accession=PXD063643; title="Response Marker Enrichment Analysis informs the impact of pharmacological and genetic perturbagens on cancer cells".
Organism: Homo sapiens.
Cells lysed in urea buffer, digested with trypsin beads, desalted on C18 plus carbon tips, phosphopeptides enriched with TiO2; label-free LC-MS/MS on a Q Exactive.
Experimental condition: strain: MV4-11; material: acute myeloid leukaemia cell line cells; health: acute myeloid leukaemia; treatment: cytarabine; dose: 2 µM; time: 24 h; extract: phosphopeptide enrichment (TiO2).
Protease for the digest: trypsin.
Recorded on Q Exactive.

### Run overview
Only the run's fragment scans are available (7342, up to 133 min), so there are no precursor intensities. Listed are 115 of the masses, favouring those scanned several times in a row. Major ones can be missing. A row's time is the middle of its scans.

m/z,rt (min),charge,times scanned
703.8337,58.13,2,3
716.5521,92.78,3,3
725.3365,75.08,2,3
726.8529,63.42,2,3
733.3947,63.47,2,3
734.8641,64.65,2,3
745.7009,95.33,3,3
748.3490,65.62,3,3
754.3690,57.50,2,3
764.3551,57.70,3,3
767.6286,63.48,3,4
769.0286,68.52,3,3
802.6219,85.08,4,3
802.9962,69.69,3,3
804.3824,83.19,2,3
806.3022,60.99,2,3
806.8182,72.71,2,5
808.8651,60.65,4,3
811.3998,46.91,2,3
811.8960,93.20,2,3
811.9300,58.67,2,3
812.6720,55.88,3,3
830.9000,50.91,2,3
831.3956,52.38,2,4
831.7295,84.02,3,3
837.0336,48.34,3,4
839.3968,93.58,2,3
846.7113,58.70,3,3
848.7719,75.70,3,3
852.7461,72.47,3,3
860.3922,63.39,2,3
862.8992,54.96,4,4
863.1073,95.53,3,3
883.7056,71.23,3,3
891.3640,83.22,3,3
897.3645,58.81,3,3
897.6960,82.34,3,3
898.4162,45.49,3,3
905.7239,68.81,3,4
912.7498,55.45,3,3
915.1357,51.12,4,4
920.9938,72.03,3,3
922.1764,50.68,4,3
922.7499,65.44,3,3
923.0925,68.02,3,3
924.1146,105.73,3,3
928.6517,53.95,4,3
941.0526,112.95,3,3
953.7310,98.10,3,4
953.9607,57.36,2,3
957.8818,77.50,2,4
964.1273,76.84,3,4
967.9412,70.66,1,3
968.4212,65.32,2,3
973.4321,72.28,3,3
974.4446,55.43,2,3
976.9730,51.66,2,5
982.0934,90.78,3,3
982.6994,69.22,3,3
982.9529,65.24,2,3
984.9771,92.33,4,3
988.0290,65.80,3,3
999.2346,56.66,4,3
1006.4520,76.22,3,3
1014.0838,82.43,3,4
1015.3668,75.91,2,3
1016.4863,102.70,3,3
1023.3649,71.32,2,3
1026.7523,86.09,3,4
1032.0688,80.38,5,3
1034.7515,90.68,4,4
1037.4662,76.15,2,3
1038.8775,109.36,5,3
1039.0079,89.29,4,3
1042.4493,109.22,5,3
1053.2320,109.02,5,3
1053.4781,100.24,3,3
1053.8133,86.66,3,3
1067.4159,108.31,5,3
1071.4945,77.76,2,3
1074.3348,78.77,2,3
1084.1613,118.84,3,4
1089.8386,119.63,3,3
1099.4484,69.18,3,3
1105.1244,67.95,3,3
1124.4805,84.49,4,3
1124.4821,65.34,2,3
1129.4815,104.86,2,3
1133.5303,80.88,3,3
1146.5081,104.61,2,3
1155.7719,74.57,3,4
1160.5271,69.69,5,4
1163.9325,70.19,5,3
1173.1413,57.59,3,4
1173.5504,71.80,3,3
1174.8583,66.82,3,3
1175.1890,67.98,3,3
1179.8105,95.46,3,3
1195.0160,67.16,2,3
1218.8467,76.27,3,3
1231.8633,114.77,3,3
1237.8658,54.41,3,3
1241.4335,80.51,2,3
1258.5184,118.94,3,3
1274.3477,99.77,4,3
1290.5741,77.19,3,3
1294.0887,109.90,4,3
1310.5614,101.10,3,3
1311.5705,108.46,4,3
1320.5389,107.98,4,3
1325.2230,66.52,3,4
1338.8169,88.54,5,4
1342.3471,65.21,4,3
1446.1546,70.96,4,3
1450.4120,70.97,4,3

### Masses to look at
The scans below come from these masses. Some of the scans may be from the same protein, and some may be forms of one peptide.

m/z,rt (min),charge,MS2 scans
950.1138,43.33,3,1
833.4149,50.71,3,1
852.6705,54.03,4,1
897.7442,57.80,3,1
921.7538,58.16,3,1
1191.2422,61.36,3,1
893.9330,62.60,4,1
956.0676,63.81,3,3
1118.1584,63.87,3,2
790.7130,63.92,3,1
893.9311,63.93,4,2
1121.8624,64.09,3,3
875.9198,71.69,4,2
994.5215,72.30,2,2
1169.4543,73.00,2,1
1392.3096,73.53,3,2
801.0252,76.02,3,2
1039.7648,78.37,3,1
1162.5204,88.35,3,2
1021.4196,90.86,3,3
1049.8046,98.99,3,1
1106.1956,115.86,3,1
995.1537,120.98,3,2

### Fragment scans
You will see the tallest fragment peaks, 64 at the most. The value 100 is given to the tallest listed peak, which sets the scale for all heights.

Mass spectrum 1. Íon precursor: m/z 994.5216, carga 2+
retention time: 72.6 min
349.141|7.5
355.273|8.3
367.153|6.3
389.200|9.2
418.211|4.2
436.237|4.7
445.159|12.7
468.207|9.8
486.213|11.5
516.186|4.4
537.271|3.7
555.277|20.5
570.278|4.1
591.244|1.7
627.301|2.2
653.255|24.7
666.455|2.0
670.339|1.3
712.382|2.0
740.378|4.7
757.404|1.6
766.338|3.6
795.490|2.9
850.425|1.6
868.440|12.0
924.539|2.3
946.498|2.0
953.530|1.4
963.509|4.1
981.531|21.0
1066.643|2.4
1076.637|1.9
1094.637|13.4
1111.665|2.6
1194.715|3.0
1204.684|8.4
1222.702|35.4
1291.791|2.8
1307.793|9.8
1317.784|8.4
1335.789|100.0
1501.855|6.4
Top hit: KIIPTLEEGLQLPS[Phospho]PTAT (prob. 0.90)
From: Heterogeneous nuclear ribonucleoprotein K (HNRNPK, P61978)
Assigned peaks: b3 355.273, y4 389.200, y6-98 555.277, int(PTLEE) 570.278, int(PTLEEG) 627.301, y6 653.255, b6 666.455, y7 766.338, b7 795.490, b8 924.539, a10 1066.643, b10-18 1076.637, b10 1094.637, a11 1194.715, b11-18 1204.684, b11 1222.702, a12 1307.793, b12-18 1317.784, b12 1335.789, b14-98 1501.855

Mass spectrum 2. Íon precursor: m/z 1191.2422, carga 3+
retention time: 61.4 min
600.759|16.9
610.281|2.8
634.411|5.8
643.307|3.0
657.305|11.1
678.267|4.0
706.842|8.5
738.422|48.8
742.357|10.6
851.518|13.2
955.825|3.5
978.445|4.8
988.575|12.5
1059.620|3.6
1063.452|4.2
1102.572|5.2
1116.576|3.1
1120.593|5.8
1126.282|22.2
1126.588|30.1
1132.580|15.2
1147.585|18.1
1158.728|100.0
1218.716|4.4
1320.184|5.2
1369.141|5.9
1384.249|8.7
Top hit: SS[Phospho]PQLDPLRKS[Phospho]PTMEQAVQTASAHLPAPAAVGR (prob. 0.20); alternatively SS[Phospho]PQLDPLRKSPTMEQAVQTAS[Phospho]AHLPAPAAVGR (prob. 0.10); alternatively S[Phospho]SPQLDPLRKS[Phospho]PTMEQAVQTASAHLPAPAAVGR (prob. 0.05); alternatively SS[Phospho]PQLDPLRKSPTMEQAVQT[Phospho]ASAHLPAPAAVGR (prob. 0.05)
From: Protein LSM14 homolog A (LSM14A, Q8ND56), if the peptide is right
Assigned peaks, taking the likeliest candidate: b6-98 610.281, y8 738.422, y9 851.518, b16^2+ 978.445, y10 988.575, y11 1059.620, b18^2+ 1063.452

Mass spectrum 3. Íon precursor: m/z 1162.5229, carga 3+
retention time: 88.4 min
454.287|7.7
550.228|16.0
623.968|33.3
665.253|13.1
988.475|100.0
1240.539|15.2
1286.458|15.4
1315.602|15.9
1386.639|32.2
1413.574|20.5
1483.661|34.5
Top hit: LTPRPS[Phospho]PSPMIESTPMSIAGDAT[Phospho]PLLDEMDR (prob. 0.10); alternatively LTPRPSPS[Phospho]PMIESTPMSIAGDAT[Phospho]PLLDEMDR (prob. 0.10); alternatively LTPRPS[Phospho]PSPMIEST[Phospho]PMSIAGDATPLLDEMDR (prob. 0.05); alternatively LTPRPSPS[Phospho]PMIEST[Phospho]PMSIAGDATPLLDEMDR (prob. 0.05)
From: Transcription elongation factor SPT6 (SUPT6H, Q7KZ85), if the peptide is right
Assigned peaks, taking the likeliest candidate: y4 550.228, y5 665.253, y8 988.475, y10 1240.539, b12 1386.639

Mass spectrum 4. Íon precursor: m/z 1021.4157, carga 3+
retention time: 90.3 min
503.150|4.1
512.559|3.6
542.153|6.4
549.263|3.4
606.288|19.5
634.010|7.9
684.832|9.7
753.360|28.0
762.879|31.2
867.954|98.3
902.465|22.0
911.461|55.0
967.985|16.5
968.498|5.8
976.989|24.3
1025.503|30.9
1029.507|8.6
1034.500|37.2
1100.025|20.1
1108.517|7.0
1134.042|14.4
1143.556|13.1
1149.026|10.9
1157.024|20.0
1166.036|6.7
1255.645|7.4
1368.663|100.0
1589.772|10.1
Top hit: unknown

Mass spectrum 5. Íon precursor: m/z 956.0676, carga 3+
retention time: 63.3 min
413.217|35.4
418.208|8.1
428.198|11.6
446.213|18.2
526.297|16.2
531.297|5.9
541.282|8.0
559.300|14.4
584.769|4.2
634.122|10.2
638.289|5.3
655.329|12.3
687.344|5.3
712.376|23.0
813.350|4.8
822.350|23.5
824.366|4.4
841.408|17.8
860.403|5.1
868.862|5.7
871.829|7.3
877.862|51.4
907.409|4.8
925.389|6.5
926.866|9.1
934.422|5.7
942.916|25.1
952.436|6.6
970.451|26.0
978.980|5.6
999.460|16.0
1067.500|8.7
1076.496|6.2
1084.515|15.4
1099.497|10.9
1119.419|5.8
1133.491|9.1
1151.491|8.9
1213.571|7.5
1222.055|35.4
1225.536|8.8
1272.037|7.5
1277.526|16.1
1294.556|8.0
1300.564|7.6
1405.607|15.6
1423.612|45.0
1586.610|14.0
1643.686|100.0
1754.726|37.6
Top hit: VQSGMGLILQGYES[Phospho]GS[Phospho]EEEGEIHEK (prob. 0.20); alternatively VQS[Phospho]GMGLILQGYES[Phospho]GSEEEGEIHEK (prob. 0.20); alternatively VQS[Phospho]GMGLILQGYESGS[Phospho]EEEGEIHEK (prob. 0.15); alternatively VQSGMGLILQGY[Phospho]ESGS[Phospho]EEEGEIHEK (prob. 0.15)
From: Serine/threonine-protein kinase PRP4 homolog (PRP4K, Q13523), if the peptide is right
Assigned peaks, taking the likeliest candidate: y3 413.217, y4 526.297, y10-98^2+ 584.769, y5 655.329, y6 712.376, y7-17 824.366, y7 841.408, y8-18 952.436, y8 970.451, y9 1099.497, y20-98^2+ 1133.491, y11-98 1225.536

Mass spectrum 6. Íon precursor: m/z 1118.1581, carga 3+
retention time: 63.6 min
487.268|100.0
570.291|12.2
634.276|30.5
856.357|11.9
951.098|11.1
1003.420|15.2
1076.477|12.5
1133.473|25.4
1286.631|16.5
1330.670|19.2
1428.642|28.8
Top hit: TVAIS[Phospho]DAAQLPHDYC[Carbamidomethyl]TTPGGTLFSTT[Phospho]PGGTR (prob. 0.10); alternatively TVAISDAAQLPHDYC[Carbamidomethyl]TT[Phospho]PGGTLFSTT[Phospho]PGGTR (prob. 0.10); alternatively T[Phospho]VAISDAAQLPHDYC[Carbamidomethyl]TTPGGTLFSTT[Phospho]PGGTR (prob. 0.10); alternatively TVAISDAAQLPHDY[Phospho]C[Carbamidomethyl]TTPGGTLFSTT[Phospho]PGGTR (prob. 0.10)
From: Eukaryotic translation initiation factor 4E-binding protein 2 (EIF4EBP2, Q13542), if the peptide is right
Assigned peaks, taking the likeliest candidate: y5 487.268, y6-98 570.291, y8 856.357, y9 1003.420, y14-98 1330.670, y14 1428.642

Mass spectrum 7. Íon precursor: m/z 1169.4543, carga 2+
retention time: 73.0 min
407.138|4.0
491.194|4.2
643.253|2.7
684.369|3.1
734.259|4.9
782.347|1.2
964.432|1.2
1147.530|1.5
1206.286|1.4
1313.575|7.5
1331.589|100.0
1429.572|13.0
Top hit: DC[Carbamidomethyl]YT[Phospho]ANWNPLGDS[Phospho]AFYRK (prob. 0.20); alternatively DC[Carbamidomethyl]Y[Phospho]TANWNPLGDS[Phospho]AFYRK (prob. 0.15); alternatively DC[Carbamidomethyl]YTANWNPLGDS[Phospho]AFY[Phospho]RK (prob. 0.15)
From: Vacuolar protein sorting-associated protein 16 homolog (VPS16, Q9H269), if the peptide is right
Assigned peaks, taking the likeliest candidate: y5 684.369

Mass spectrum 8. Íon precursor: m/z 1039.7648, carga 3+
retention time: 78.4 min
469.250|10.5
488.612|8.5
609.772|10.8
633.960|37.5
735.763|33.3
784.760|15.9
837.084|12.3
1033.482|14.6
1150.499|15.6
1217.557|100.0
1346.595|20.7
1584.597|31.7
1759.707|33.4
Top hit: AIGSGESET[Phospho]PPST[Phospho]PTAQEPSSSGGFEFFR (prob. 0.15); alternatively AIGSGESET[Phospho]PPS[Phospho]TPTAQEPSSSGGFEFFR (prob. 0.05); alternatively AIGSGES[Phospho]ETPPST[Phospho]PTAQEPSSSGGFEFFR (prob. 0.05); alternatively AIGS[Phospho]GESETPPST[Phospho]PTAQEPSSSGGFEFFR (prob. 0.05)
From: Guanine nucleotide exchange factor subunit RIC1 (RIC1, Q4ADV7), if the peptide is right
Assigned peaks, taking the likeliest candidate: y3 469.250, y9 1033.482, y11 1217.557, y12 1346.595

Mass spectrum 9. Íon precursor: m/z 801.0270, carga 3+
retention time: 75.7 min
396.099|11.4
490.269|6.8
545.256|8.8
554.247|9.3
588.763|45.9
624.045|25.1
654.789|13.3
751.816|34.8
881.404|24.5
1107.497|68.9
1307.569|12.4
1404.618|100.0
Top hit: LQTTDNLLPMS[Phospho]PEEFDEVSR (prob. 0.90)
From: Signal transducer and activator of transcription 1-alpha/beta (STAT1, P42224)
Assigned peaks: int(PMS[Phospho]) 396.099, y4 490.269, y9-18^2+ 545.256, y9^2+ 554.247, y10-98^2+ 588.763, y7 881.404, y9 1107.497, y11-98 1307.569, y12-98 1404.618

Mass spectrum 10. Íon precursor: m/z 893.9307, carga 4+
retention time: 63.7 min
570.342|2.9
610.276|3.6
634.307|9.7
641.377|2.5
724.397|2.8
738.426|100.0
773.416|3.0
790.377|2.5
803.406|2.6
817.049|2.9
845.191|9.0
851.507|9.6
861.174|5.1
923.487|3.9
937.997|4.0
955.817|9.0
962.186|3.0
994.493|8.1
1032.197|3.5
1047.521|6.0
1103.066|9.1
Top hit: SS[Phospho]PQLDPLRKS[Phospho]PTMEQAVQTASAHLPAPAAVGR selected as M+1 (prob. 0.25); alternatively S[Phospho]SPQLDPLRKS[Phospho]PTMEQAVQTASAHLPAPAAVGR selected as M+1 (prob. 0.10); alternatively SS[Phospho]PQLDPLRKSPTMEQAVQTAS[Phospho]AHLPAPAAVGR selected as M+1 (prob. 0.05)
From: Protein LSM14 homolog A (LSM14A, Q8ND56), if the peptide is right
Assigned peaks, taking the likeliest candidate: y6 570.342, b6-98 610.276, y7 641.377, y8 738.426, y16^2+ 773.416, y9 851.507, y20-17^2+ 994.493

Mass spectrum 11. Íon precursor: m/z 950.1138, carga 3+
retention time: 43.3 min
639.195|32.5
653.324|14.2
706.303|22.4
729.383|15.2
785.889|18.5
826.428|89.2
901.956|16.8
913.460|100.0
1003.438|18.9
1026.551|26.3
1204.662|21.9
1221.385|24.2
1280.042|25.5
Top hit: LS[Phospho]PHAFKTESGEETDLISPPQEEVK (prob. 0.40); alternatively LSPHAFKTES[Phospho]GEETDLISPPQEEVK (prob. 0.10); alternatively LSPHAFKTESGEET[Phospho]DLISPPQEEVK (prob. 0.05); alternatively LSPHAFKT[Phospho]ESGEETDLISPPQEEVK (prob. 0.05)
From: Trans-Golgi network integral membrane protein 2 (TGOLN2, O43493), if the peptide is right
Assigned peaks, taking the likeliest candidate: y6 729.383, y7 826.428, y8 913.460, b18-17^2+ 1003.438, y9 1026.551

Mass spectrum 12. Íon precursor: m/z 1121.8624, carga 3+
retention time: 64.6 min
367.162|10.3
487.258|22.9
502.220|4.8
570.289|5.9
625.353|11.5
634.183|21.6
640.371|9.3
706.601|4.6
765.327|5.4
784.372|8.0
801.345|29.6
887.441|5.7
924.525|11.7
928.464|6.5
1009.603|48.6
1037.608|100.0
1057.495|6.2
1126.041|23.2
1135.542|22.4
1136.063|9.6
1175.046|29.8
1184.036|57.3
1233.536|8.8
Top hit: unknown

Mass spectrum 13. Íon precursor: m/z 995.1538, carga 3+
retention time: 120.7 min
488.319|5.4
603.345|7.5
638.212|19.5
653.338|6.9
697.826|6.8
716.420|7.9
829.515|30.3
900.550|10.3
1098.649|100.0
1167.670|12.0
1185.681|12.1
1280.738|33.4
Top hit: VEEAS[Phospho]PGRPSSVDTLLS[Phospho]PTALIDSILR (prob. 0.30); alternatively VEEAS[Phospho]PGRPSS[Phospho]VDTLLSPTALIDSILR (prob. 0.15); alternatively VEEAS[Phospho]PGRPS[Phospho]SVDTLLSPTALIDSILR (prob. 0.15); alternatively VEEAS[Phospho]PGRPSSVDT[Phospho]LLSPTALIDSILR (prob. 0.10)
From: Heat shock factor protein 1 (HSF1, Q00613), if the peptide is right
Assigned peaks, taking the likeliest candidate: y4 488.319, y5 603.345, b14-98^2+ 697.826, y7 829.515, y8 900.550, y10 1098.649, y11-98 1167.670

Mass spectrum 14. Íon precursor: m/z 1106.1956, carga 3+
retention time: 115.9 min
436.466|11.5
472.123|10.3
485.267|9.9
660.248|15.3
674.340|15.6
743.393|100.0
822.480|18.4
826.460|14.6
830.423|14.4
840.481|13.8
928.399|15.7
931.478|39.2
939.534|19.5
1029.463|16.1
Top hit: ATLQALLEVVASDDGDVLDSFQTSPS[Phospho]TESLK (prob. 0.25); alternatively ATLQALLEVVASDDGDVLDSFQTSPSTES[Phospho]LK (prob. 0.20); alternatively ATLQALLEVVASDDGDVLDSFQTSPST[Phospho]ESLK (prob. 0.10)
From: Rho GTPase-activating protein 4 (ARHGAP4, P98171), if the peptide is right
Assigned peaks, taking the likeliest candidate: b5 485.267, y7-98 743.393, b8-18 822.480, y8-98 830.423, b8 840.481, y8 928.399, y9-98 931.478, b9 939.534, y9 1029.463

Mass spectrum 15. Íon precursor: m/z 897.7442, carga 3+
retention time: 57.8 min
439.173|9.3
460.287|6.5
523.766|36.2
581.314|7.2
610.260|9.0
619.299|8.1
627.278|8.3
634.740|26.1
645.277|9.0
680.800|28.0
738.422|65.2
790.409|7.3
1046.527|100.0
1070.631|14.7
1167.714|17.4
Top hit: [Gln->pyro-Glu]-QFFGRLVNTFS[Phospho]GVTNLFS[Phospho]NPFR (prob. 0.30); alternatively [Gln->pyro-Glu]-QFFGRLVNTFSGVT[Phospho]NLFS[Phospho]NPFR (prob. 0.20); alternatively [Gln->pyro-Glu]-QFFGRLVNTFS[Phospho]GVT[Phospho]NLFSNPFR (prob. 0.10)
From: 85/88 kDa calcium-independent phospholipase A2 (PLA2G6, O60733), if the peptide is right
Assigned peaks, taking the likeliest candidate: b9^2+ 523.766, b5 619.299, b11^2+ 680.800, b9 1046.527

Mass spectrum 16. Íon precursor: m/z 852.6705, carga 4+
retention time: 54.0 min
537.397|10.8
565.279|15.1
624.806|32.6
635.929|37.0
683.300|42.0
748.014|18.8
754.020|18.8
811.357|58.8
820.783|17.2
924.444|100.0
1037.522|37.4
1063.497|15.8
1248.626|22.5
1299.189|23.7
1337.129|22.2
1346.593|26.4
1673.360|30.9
Top hit: TPTHQPPKPGS[Phospho]PGRPAC[Carbamidomethyl]PLSNLLLQSYEER (prob. 0.45); alternatively TPTHQPPKPGSPGRPAC[Carbamidomethyl]PLS[Phospho]NLLLQSYEER (prob. 0.15)
From: Coiled-coil domain-containing protein 97 (CCDC97, Q96F63), if the peptide is right
Assigned peaks, taking the likeliest candidate: b5 565.279, y5 683.300, y6 811.357, y7 924.444, y8 1037.522, b20-18^2+ 1063.497

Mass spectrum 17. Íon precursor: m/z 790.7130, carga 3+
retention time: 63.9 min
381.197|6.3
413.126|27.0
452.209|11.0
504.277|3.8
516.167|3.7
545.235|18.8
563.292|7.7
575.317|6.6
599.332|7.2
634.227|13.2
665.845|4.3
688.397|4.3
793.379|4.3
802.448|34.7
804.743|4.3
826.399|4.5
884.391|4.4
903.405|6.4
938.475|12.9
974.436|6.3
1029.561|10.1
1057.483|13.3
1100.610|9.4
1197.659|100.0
Top hit: TRT[Phospho]PAS[Phospho]INATPANINLADLTR (prob. 0.40); alternatively T[Phospho]RT[Phospho]PASINATPANINLADLTR (prob. 0.35); alternatively T[Phospho]RTPAS[Phospho]INATPANINLADLTR (prob. 0.15)
From: Transcription elongation factor SPT6 (SUPT6H, Q7KZ85)
Assigned peaks, taking the likeliest candidate: b8-98^2+ 452.209, y4 504.277, y5 575.317, y11^2+ 599.332, y6 688.397, y7 802.448, b8-98 903.405, b9-98 974.436, y9 1029.561, y10 1100.610, y11 1197.659

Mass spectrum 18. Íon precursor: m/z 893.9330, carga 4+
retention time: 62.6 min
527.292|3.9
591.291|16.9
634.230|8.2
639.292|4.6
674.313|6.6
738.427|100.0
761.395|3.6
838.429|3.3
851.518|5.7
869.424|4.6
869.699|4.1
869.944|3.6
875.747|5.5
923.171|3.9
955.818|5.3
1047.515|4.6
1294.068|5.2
Top hit: SS[Phospho]PQLDPLRKS[Phospho]PTMEQAVQTASAHLPAPAAVGR selected as M+1 (prob. 0.15); alternatively SSPQLDPLRKS[Phospho]PTMEQAVQTAS[Phospho]AHLPAPAAVGR selected as M+1 (prob. 0.10); alternatively SS[Phospho]PQLDPLRKSPTMEQAVQTAS[Phospho]AHLPAPAAVGR selected as M+1 (prob. 0.05); alternatively SSPQLDPLRKS[Phospho]PTMEQAVQT[Phospho]ASAHLPAPAAVGR selected as M+1 (prob. 0.05)
From: Protein LSM14 homolog A (LSM14A, Q8ND56), if the peptide is right
Assigned peaks, taking the likeliest candidate: y8 738.427, y9 851.518

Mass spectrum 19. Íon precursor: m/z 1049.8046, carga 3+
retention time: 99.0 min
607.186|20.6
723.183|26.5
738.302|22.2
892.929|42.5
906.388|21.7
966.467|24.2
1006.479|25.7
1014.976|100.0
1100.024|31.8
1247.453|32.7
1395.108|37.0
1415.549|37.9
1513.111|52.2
Top hit: [Acetyl]-GS[Phospho]PEDDLIGIPFPDHSSELLSC[Carbamidomethyl]LNEQR (prob. 0.60)
From: Zinc finger and BTB domain-containing protein 7B (ZBTB7B, O15156), if the peptide is right
Assigned peaks: b6 723.183, b7-98 738.302, y15^2+ 892.929, y16^2+ 966.467, y17-17^2+ 1006.479, y17^2+ 1014.976, y19^2+ 1100.024

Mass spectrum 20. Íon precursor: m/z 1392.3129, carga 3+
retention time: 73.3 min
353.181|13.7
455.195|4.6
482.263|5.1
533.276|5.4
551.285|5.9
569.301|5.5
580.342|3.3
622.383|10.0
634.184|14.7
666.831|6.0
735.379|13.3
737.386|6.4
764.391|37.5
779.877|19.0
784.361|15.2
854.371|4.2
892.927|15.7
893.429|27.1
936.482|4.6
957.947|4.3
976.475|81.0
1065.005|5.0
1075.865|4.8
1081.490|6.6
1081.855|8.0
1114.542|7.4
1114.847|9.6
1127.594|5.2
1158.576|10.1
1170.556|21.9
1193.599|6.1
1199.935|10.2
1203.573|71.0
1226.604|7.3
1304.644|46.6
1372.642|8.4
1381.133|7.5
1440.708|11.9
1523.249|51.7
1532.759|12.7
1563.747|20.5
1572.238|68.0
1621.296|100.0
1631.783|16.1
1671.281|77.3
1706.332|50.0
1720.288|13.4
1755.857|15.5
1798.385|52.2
Top hit: LAEAPSPAPTPSPTPVEDLGPQTSTS[Phospho]PGRLS[Phospho]PDFAEELR (prob. 0.15); alternatively LAEAPSPAPTPSPT[Phospho]PVEDLGPQTSTSPGRLS[Phospho]PDFAEELR (prob. 0.10); alternatively LAEAPSPAPTPS[Phospho]PTPVEDLGPQTSTSPGRLS[Phospho]PDFAEELR (prob. 0.05)
From: a variant or close relative of Protein scribble homolog (SCRIB, Q14160), if the peptide is right
Assigned peaks, taking the likeliest candidate: int(APSP) 353.181, b5 482.263, b6-18 551.285, b6 569.301, b8 737.386, y6 764.391, y8 976.475, y10-98 1158.576, y24^2+ 1381.133, y30^2+ 1671.281, y32-98^2+ 1706.332, y34-98^2+ 1798.385

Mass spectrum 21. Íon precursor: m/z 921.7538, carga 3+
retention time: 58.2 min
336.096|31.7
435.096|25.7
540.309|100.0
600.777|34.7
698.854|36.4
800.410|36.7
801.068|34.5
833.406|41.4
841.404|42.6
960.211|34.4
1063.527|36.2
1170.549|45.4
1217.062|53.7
Top hit: APS[Phospho]PTGPALISGAS[Phospho]PVHC[Carbamidomethyl]AADGTVELK (prob. 0.30); alternatively APS[Phospho]PTGPALIS[Phospho]GASPVHC[Carbamidomethyl]AADGTVELK (prob. 0.15); alternatively APS[Phospho]PT[Phospho]GPALISGASPVHC[Carbamidomethyl]AADGTVELK (prob. 0.05)
From: Putative Polycomb group protein ASXL2 (ASXL2, Q76L83), if the peptide is right
Assigned peaks, taking the likeliest candidate: b3 336.096, y11^2+ 600.777, y13^2+ 698.854, y10 1063.527

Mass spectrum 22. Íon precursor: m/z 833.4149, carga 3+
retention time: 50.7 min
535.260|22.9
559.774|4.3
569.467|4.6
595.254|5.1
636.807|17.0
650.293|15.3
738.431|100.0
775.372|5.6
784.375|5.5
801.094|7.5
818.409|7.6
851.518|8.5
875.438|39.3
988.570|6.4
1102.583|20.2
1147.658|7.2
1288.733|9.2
Top hit: KS[Phospho]PTMEQAVQTASAHLPAPAAVGR (prob. 0.40); alternatively KSPTMEQAVQTAS[Phospho]AHLPAPAAVGR (prob. 0.10); alternatively KSPT[Phospho]MEQAVQTASAHLPAPAAVGR (prob. 0.05); alternatively KSPTMEQAVQT[Phospho]ASAHLPAPAAVGR (prob. 0.05)
From: Protein LSM14 homolog A (LSM14A, Q8ND56), if the peptide is right
Assigned peaks, taking the likeliest candidate: y8 738.431, b15-98^2+ 775.372, b7-98 784.375, y9 851.518, y10 988.570

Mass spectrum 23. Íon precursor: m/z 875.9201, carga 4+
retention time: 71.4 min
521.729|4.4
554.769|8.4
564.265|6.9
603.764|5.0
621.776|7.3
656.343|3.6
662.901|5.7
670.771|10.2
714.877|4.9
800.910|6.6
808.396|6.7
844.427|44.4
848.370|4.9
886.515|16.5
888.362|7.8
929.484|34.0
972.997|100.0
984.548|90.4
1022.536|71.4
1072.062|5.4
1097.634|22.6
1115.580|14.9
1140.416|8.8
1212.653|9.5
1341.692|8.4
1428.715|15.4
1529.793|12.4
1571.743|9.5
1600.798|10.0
Top hit: EVSSRPS[Phospho]T[Phospho]PGLSVVSGISATSEDIPNKIEDLR (prob. 0.20); alternatively EVS[Phospho]SRPST[Phospho]PGLSVVSGISATSEDIPNKIEDLR (prob. 0.20); alternatively EVSS[Phospho]RPST[Phospho]PGLSVVSGISATSEDIPNKIEDLR (prob. 0.20); alternatively EVS[Phospho]SRPS[Phospho]TPGLSVVSGISATSEDIPNKIEDLR (prob. 0.10)
From: GTPase-activating protein and VPS9 domain-containing protein 1 (GAPVD1, Q14C86), if the peptide is right
Assigned peaks, taking the likeliest candidate: b6 656.343, b12-18^2+ 670.771, y12^2+ 714.877, y14^2+ 800.910, y15^2+ 844.427, y17^2+ 929.484, y18^2+ 972.997, y8 984.548, y19^2+ 1022.536, y20^2+ 1072.062, y9 1097.634, y21^2+ 1115.580, b10-18 1140.416, y10 1212.653, y11 1341.692, y12 1428.715, y13 1529.793, y14 1600.798

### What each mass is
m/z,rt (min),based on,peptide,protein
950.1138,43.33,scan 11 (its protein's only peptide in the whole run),LS[Phospho]PHAFKTESGEETDLISPPQEEVK (only a guess),"TGOLN2, if the peptide is right (rests on one peptide)"
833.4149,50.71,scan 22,KS[Phospho]PTMEQAVQTASAHLPAPAAVGR (only a guess),"LSM14A, if the peptide is right"
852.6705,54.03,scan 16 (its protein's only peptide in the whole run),TPTHQPPKPGS[Phospho]PGRPAC[Carbamidomethyl]PLSNLLLQSYEER (only a guess),"CCDC97, if the peptide is right (rests on one peptide)"
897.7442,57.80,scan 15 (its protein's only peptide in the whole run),[Gln->pyro-Glu]-QFFGRLVNTFS[Phospho]GVTNLFS[Phospho]NPFR (only a guess),"PLA2G6, if the peptide is right (rests on one peptide)"
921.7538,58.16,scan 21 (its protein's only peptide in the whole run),APS[Phospho]PTGPALISGAS[Phospho]PVHC[Carbamidomethyl]AADGTVELK (only a guess),"ASXL2, if the peptide is right (rests on one peptide)"
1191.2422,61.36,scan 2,SS[Phospho]PQLDPLRKS[Phospho]PTMEQAVQTASAHLPAPAAVGR (only a guess),"LSM14A, if the peptide is right"
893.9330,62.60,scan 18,SS[Phospho]PQLDPLRKS[Phospho]PTMEQAVQTASAHLPAPAAVGR selected as M+1 (only a guess),"LSM14A, if the peptide is right"
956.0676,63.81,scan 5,VQSGMGLILQGYES[Phospho]GS[Phospho]EEEGEIHEK (only a guess),"PRP4K, if the peptide is right"
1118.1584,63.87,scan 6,TVAIS[Phospho]DAAQLPHDYC[Carbamidomethyl]TTPGGTLFSTT[Phospho]PGGTR (only a guess),"EIF4EBP2, if the peptide is right"
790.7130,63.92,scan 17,TRT[Phospho]PAS[Phospho]INATPANINLADLTR (site uncertain),SUPT6H
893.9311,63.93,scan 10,SS[Phospho]PQLDPLRKS[Phospho]PTMEQAVQTASAHLPAPAAVGR selected as M+1 (only a guess),"LSM14A, if the peptide is right"
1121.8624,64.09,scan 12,unassigned,-
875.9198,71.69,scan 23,EVSSRPS[Phospho]T[Phospho]PGLSVVSGISATSEDIPNKIEDLR (only a guess),"GAPVD1, if the peptide is right"
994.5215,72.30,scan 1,KIIPTLEEGLQLPS[Phospho]PTAT,HNRNPK
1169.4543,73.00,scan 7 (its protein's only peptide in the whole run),DC[Carbamidomethyl]YT[Phospho]ANWNPLGDS[Phospho]AFYRK (only a guess),"VPS16, if the peptide is right (rests on one peptide)"
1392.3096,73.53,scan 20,LAEAPSPAPTPSPTPVEDLGPQTSTS[Phospho]PGRLS[Phospho]PDFAEELR (only a guess),"a variant or close relative of SCRIB, if the peptide is right"
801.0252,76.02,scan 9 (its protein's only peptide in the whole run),LQTTDNLLPMS[Phospho]PEEFDEVSR,STAT1 (rests on one peptide)
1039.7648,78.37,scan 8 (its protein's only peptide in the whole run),AIGSGESET[Phospho]PPST[Phospho]PTAQEPSSSGGFEFFR (only a guess),"RIC1, if the peptide is right (rests on one peptide)"
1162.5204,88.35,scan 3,LTPRPS[Phospho]PSPMIESTPMSIAGDAT[Phospho]PLLDEMDR (only a guess),"SUPT6H, if the peptide is right"
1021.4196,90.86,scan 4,unassigned,-
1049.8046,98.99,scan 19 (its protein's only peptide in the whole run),[Acetyl]-GS[Phospho]PEDDLIGIPFPDHSSELLSC[Carbamidomethyl]LNEQR (uncertain),"ZBTB7B, if the peptide is right (rests on one peptide)"
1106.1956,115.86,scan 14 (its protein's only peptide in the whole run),ATLQALLEVVASDDGDVLDSFQTSPS[Phospho]TESLK (only a guess),"ARHGAP4, if the peptide is right (rests on one peptide)"
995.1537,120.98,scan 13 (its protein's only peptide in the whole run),VEEAS[Phospho]PGRPSSVDTLLS[Phospho]PTALIDSILR (only a guess),"HSF1, if the peptide is right (rests on one peptide)"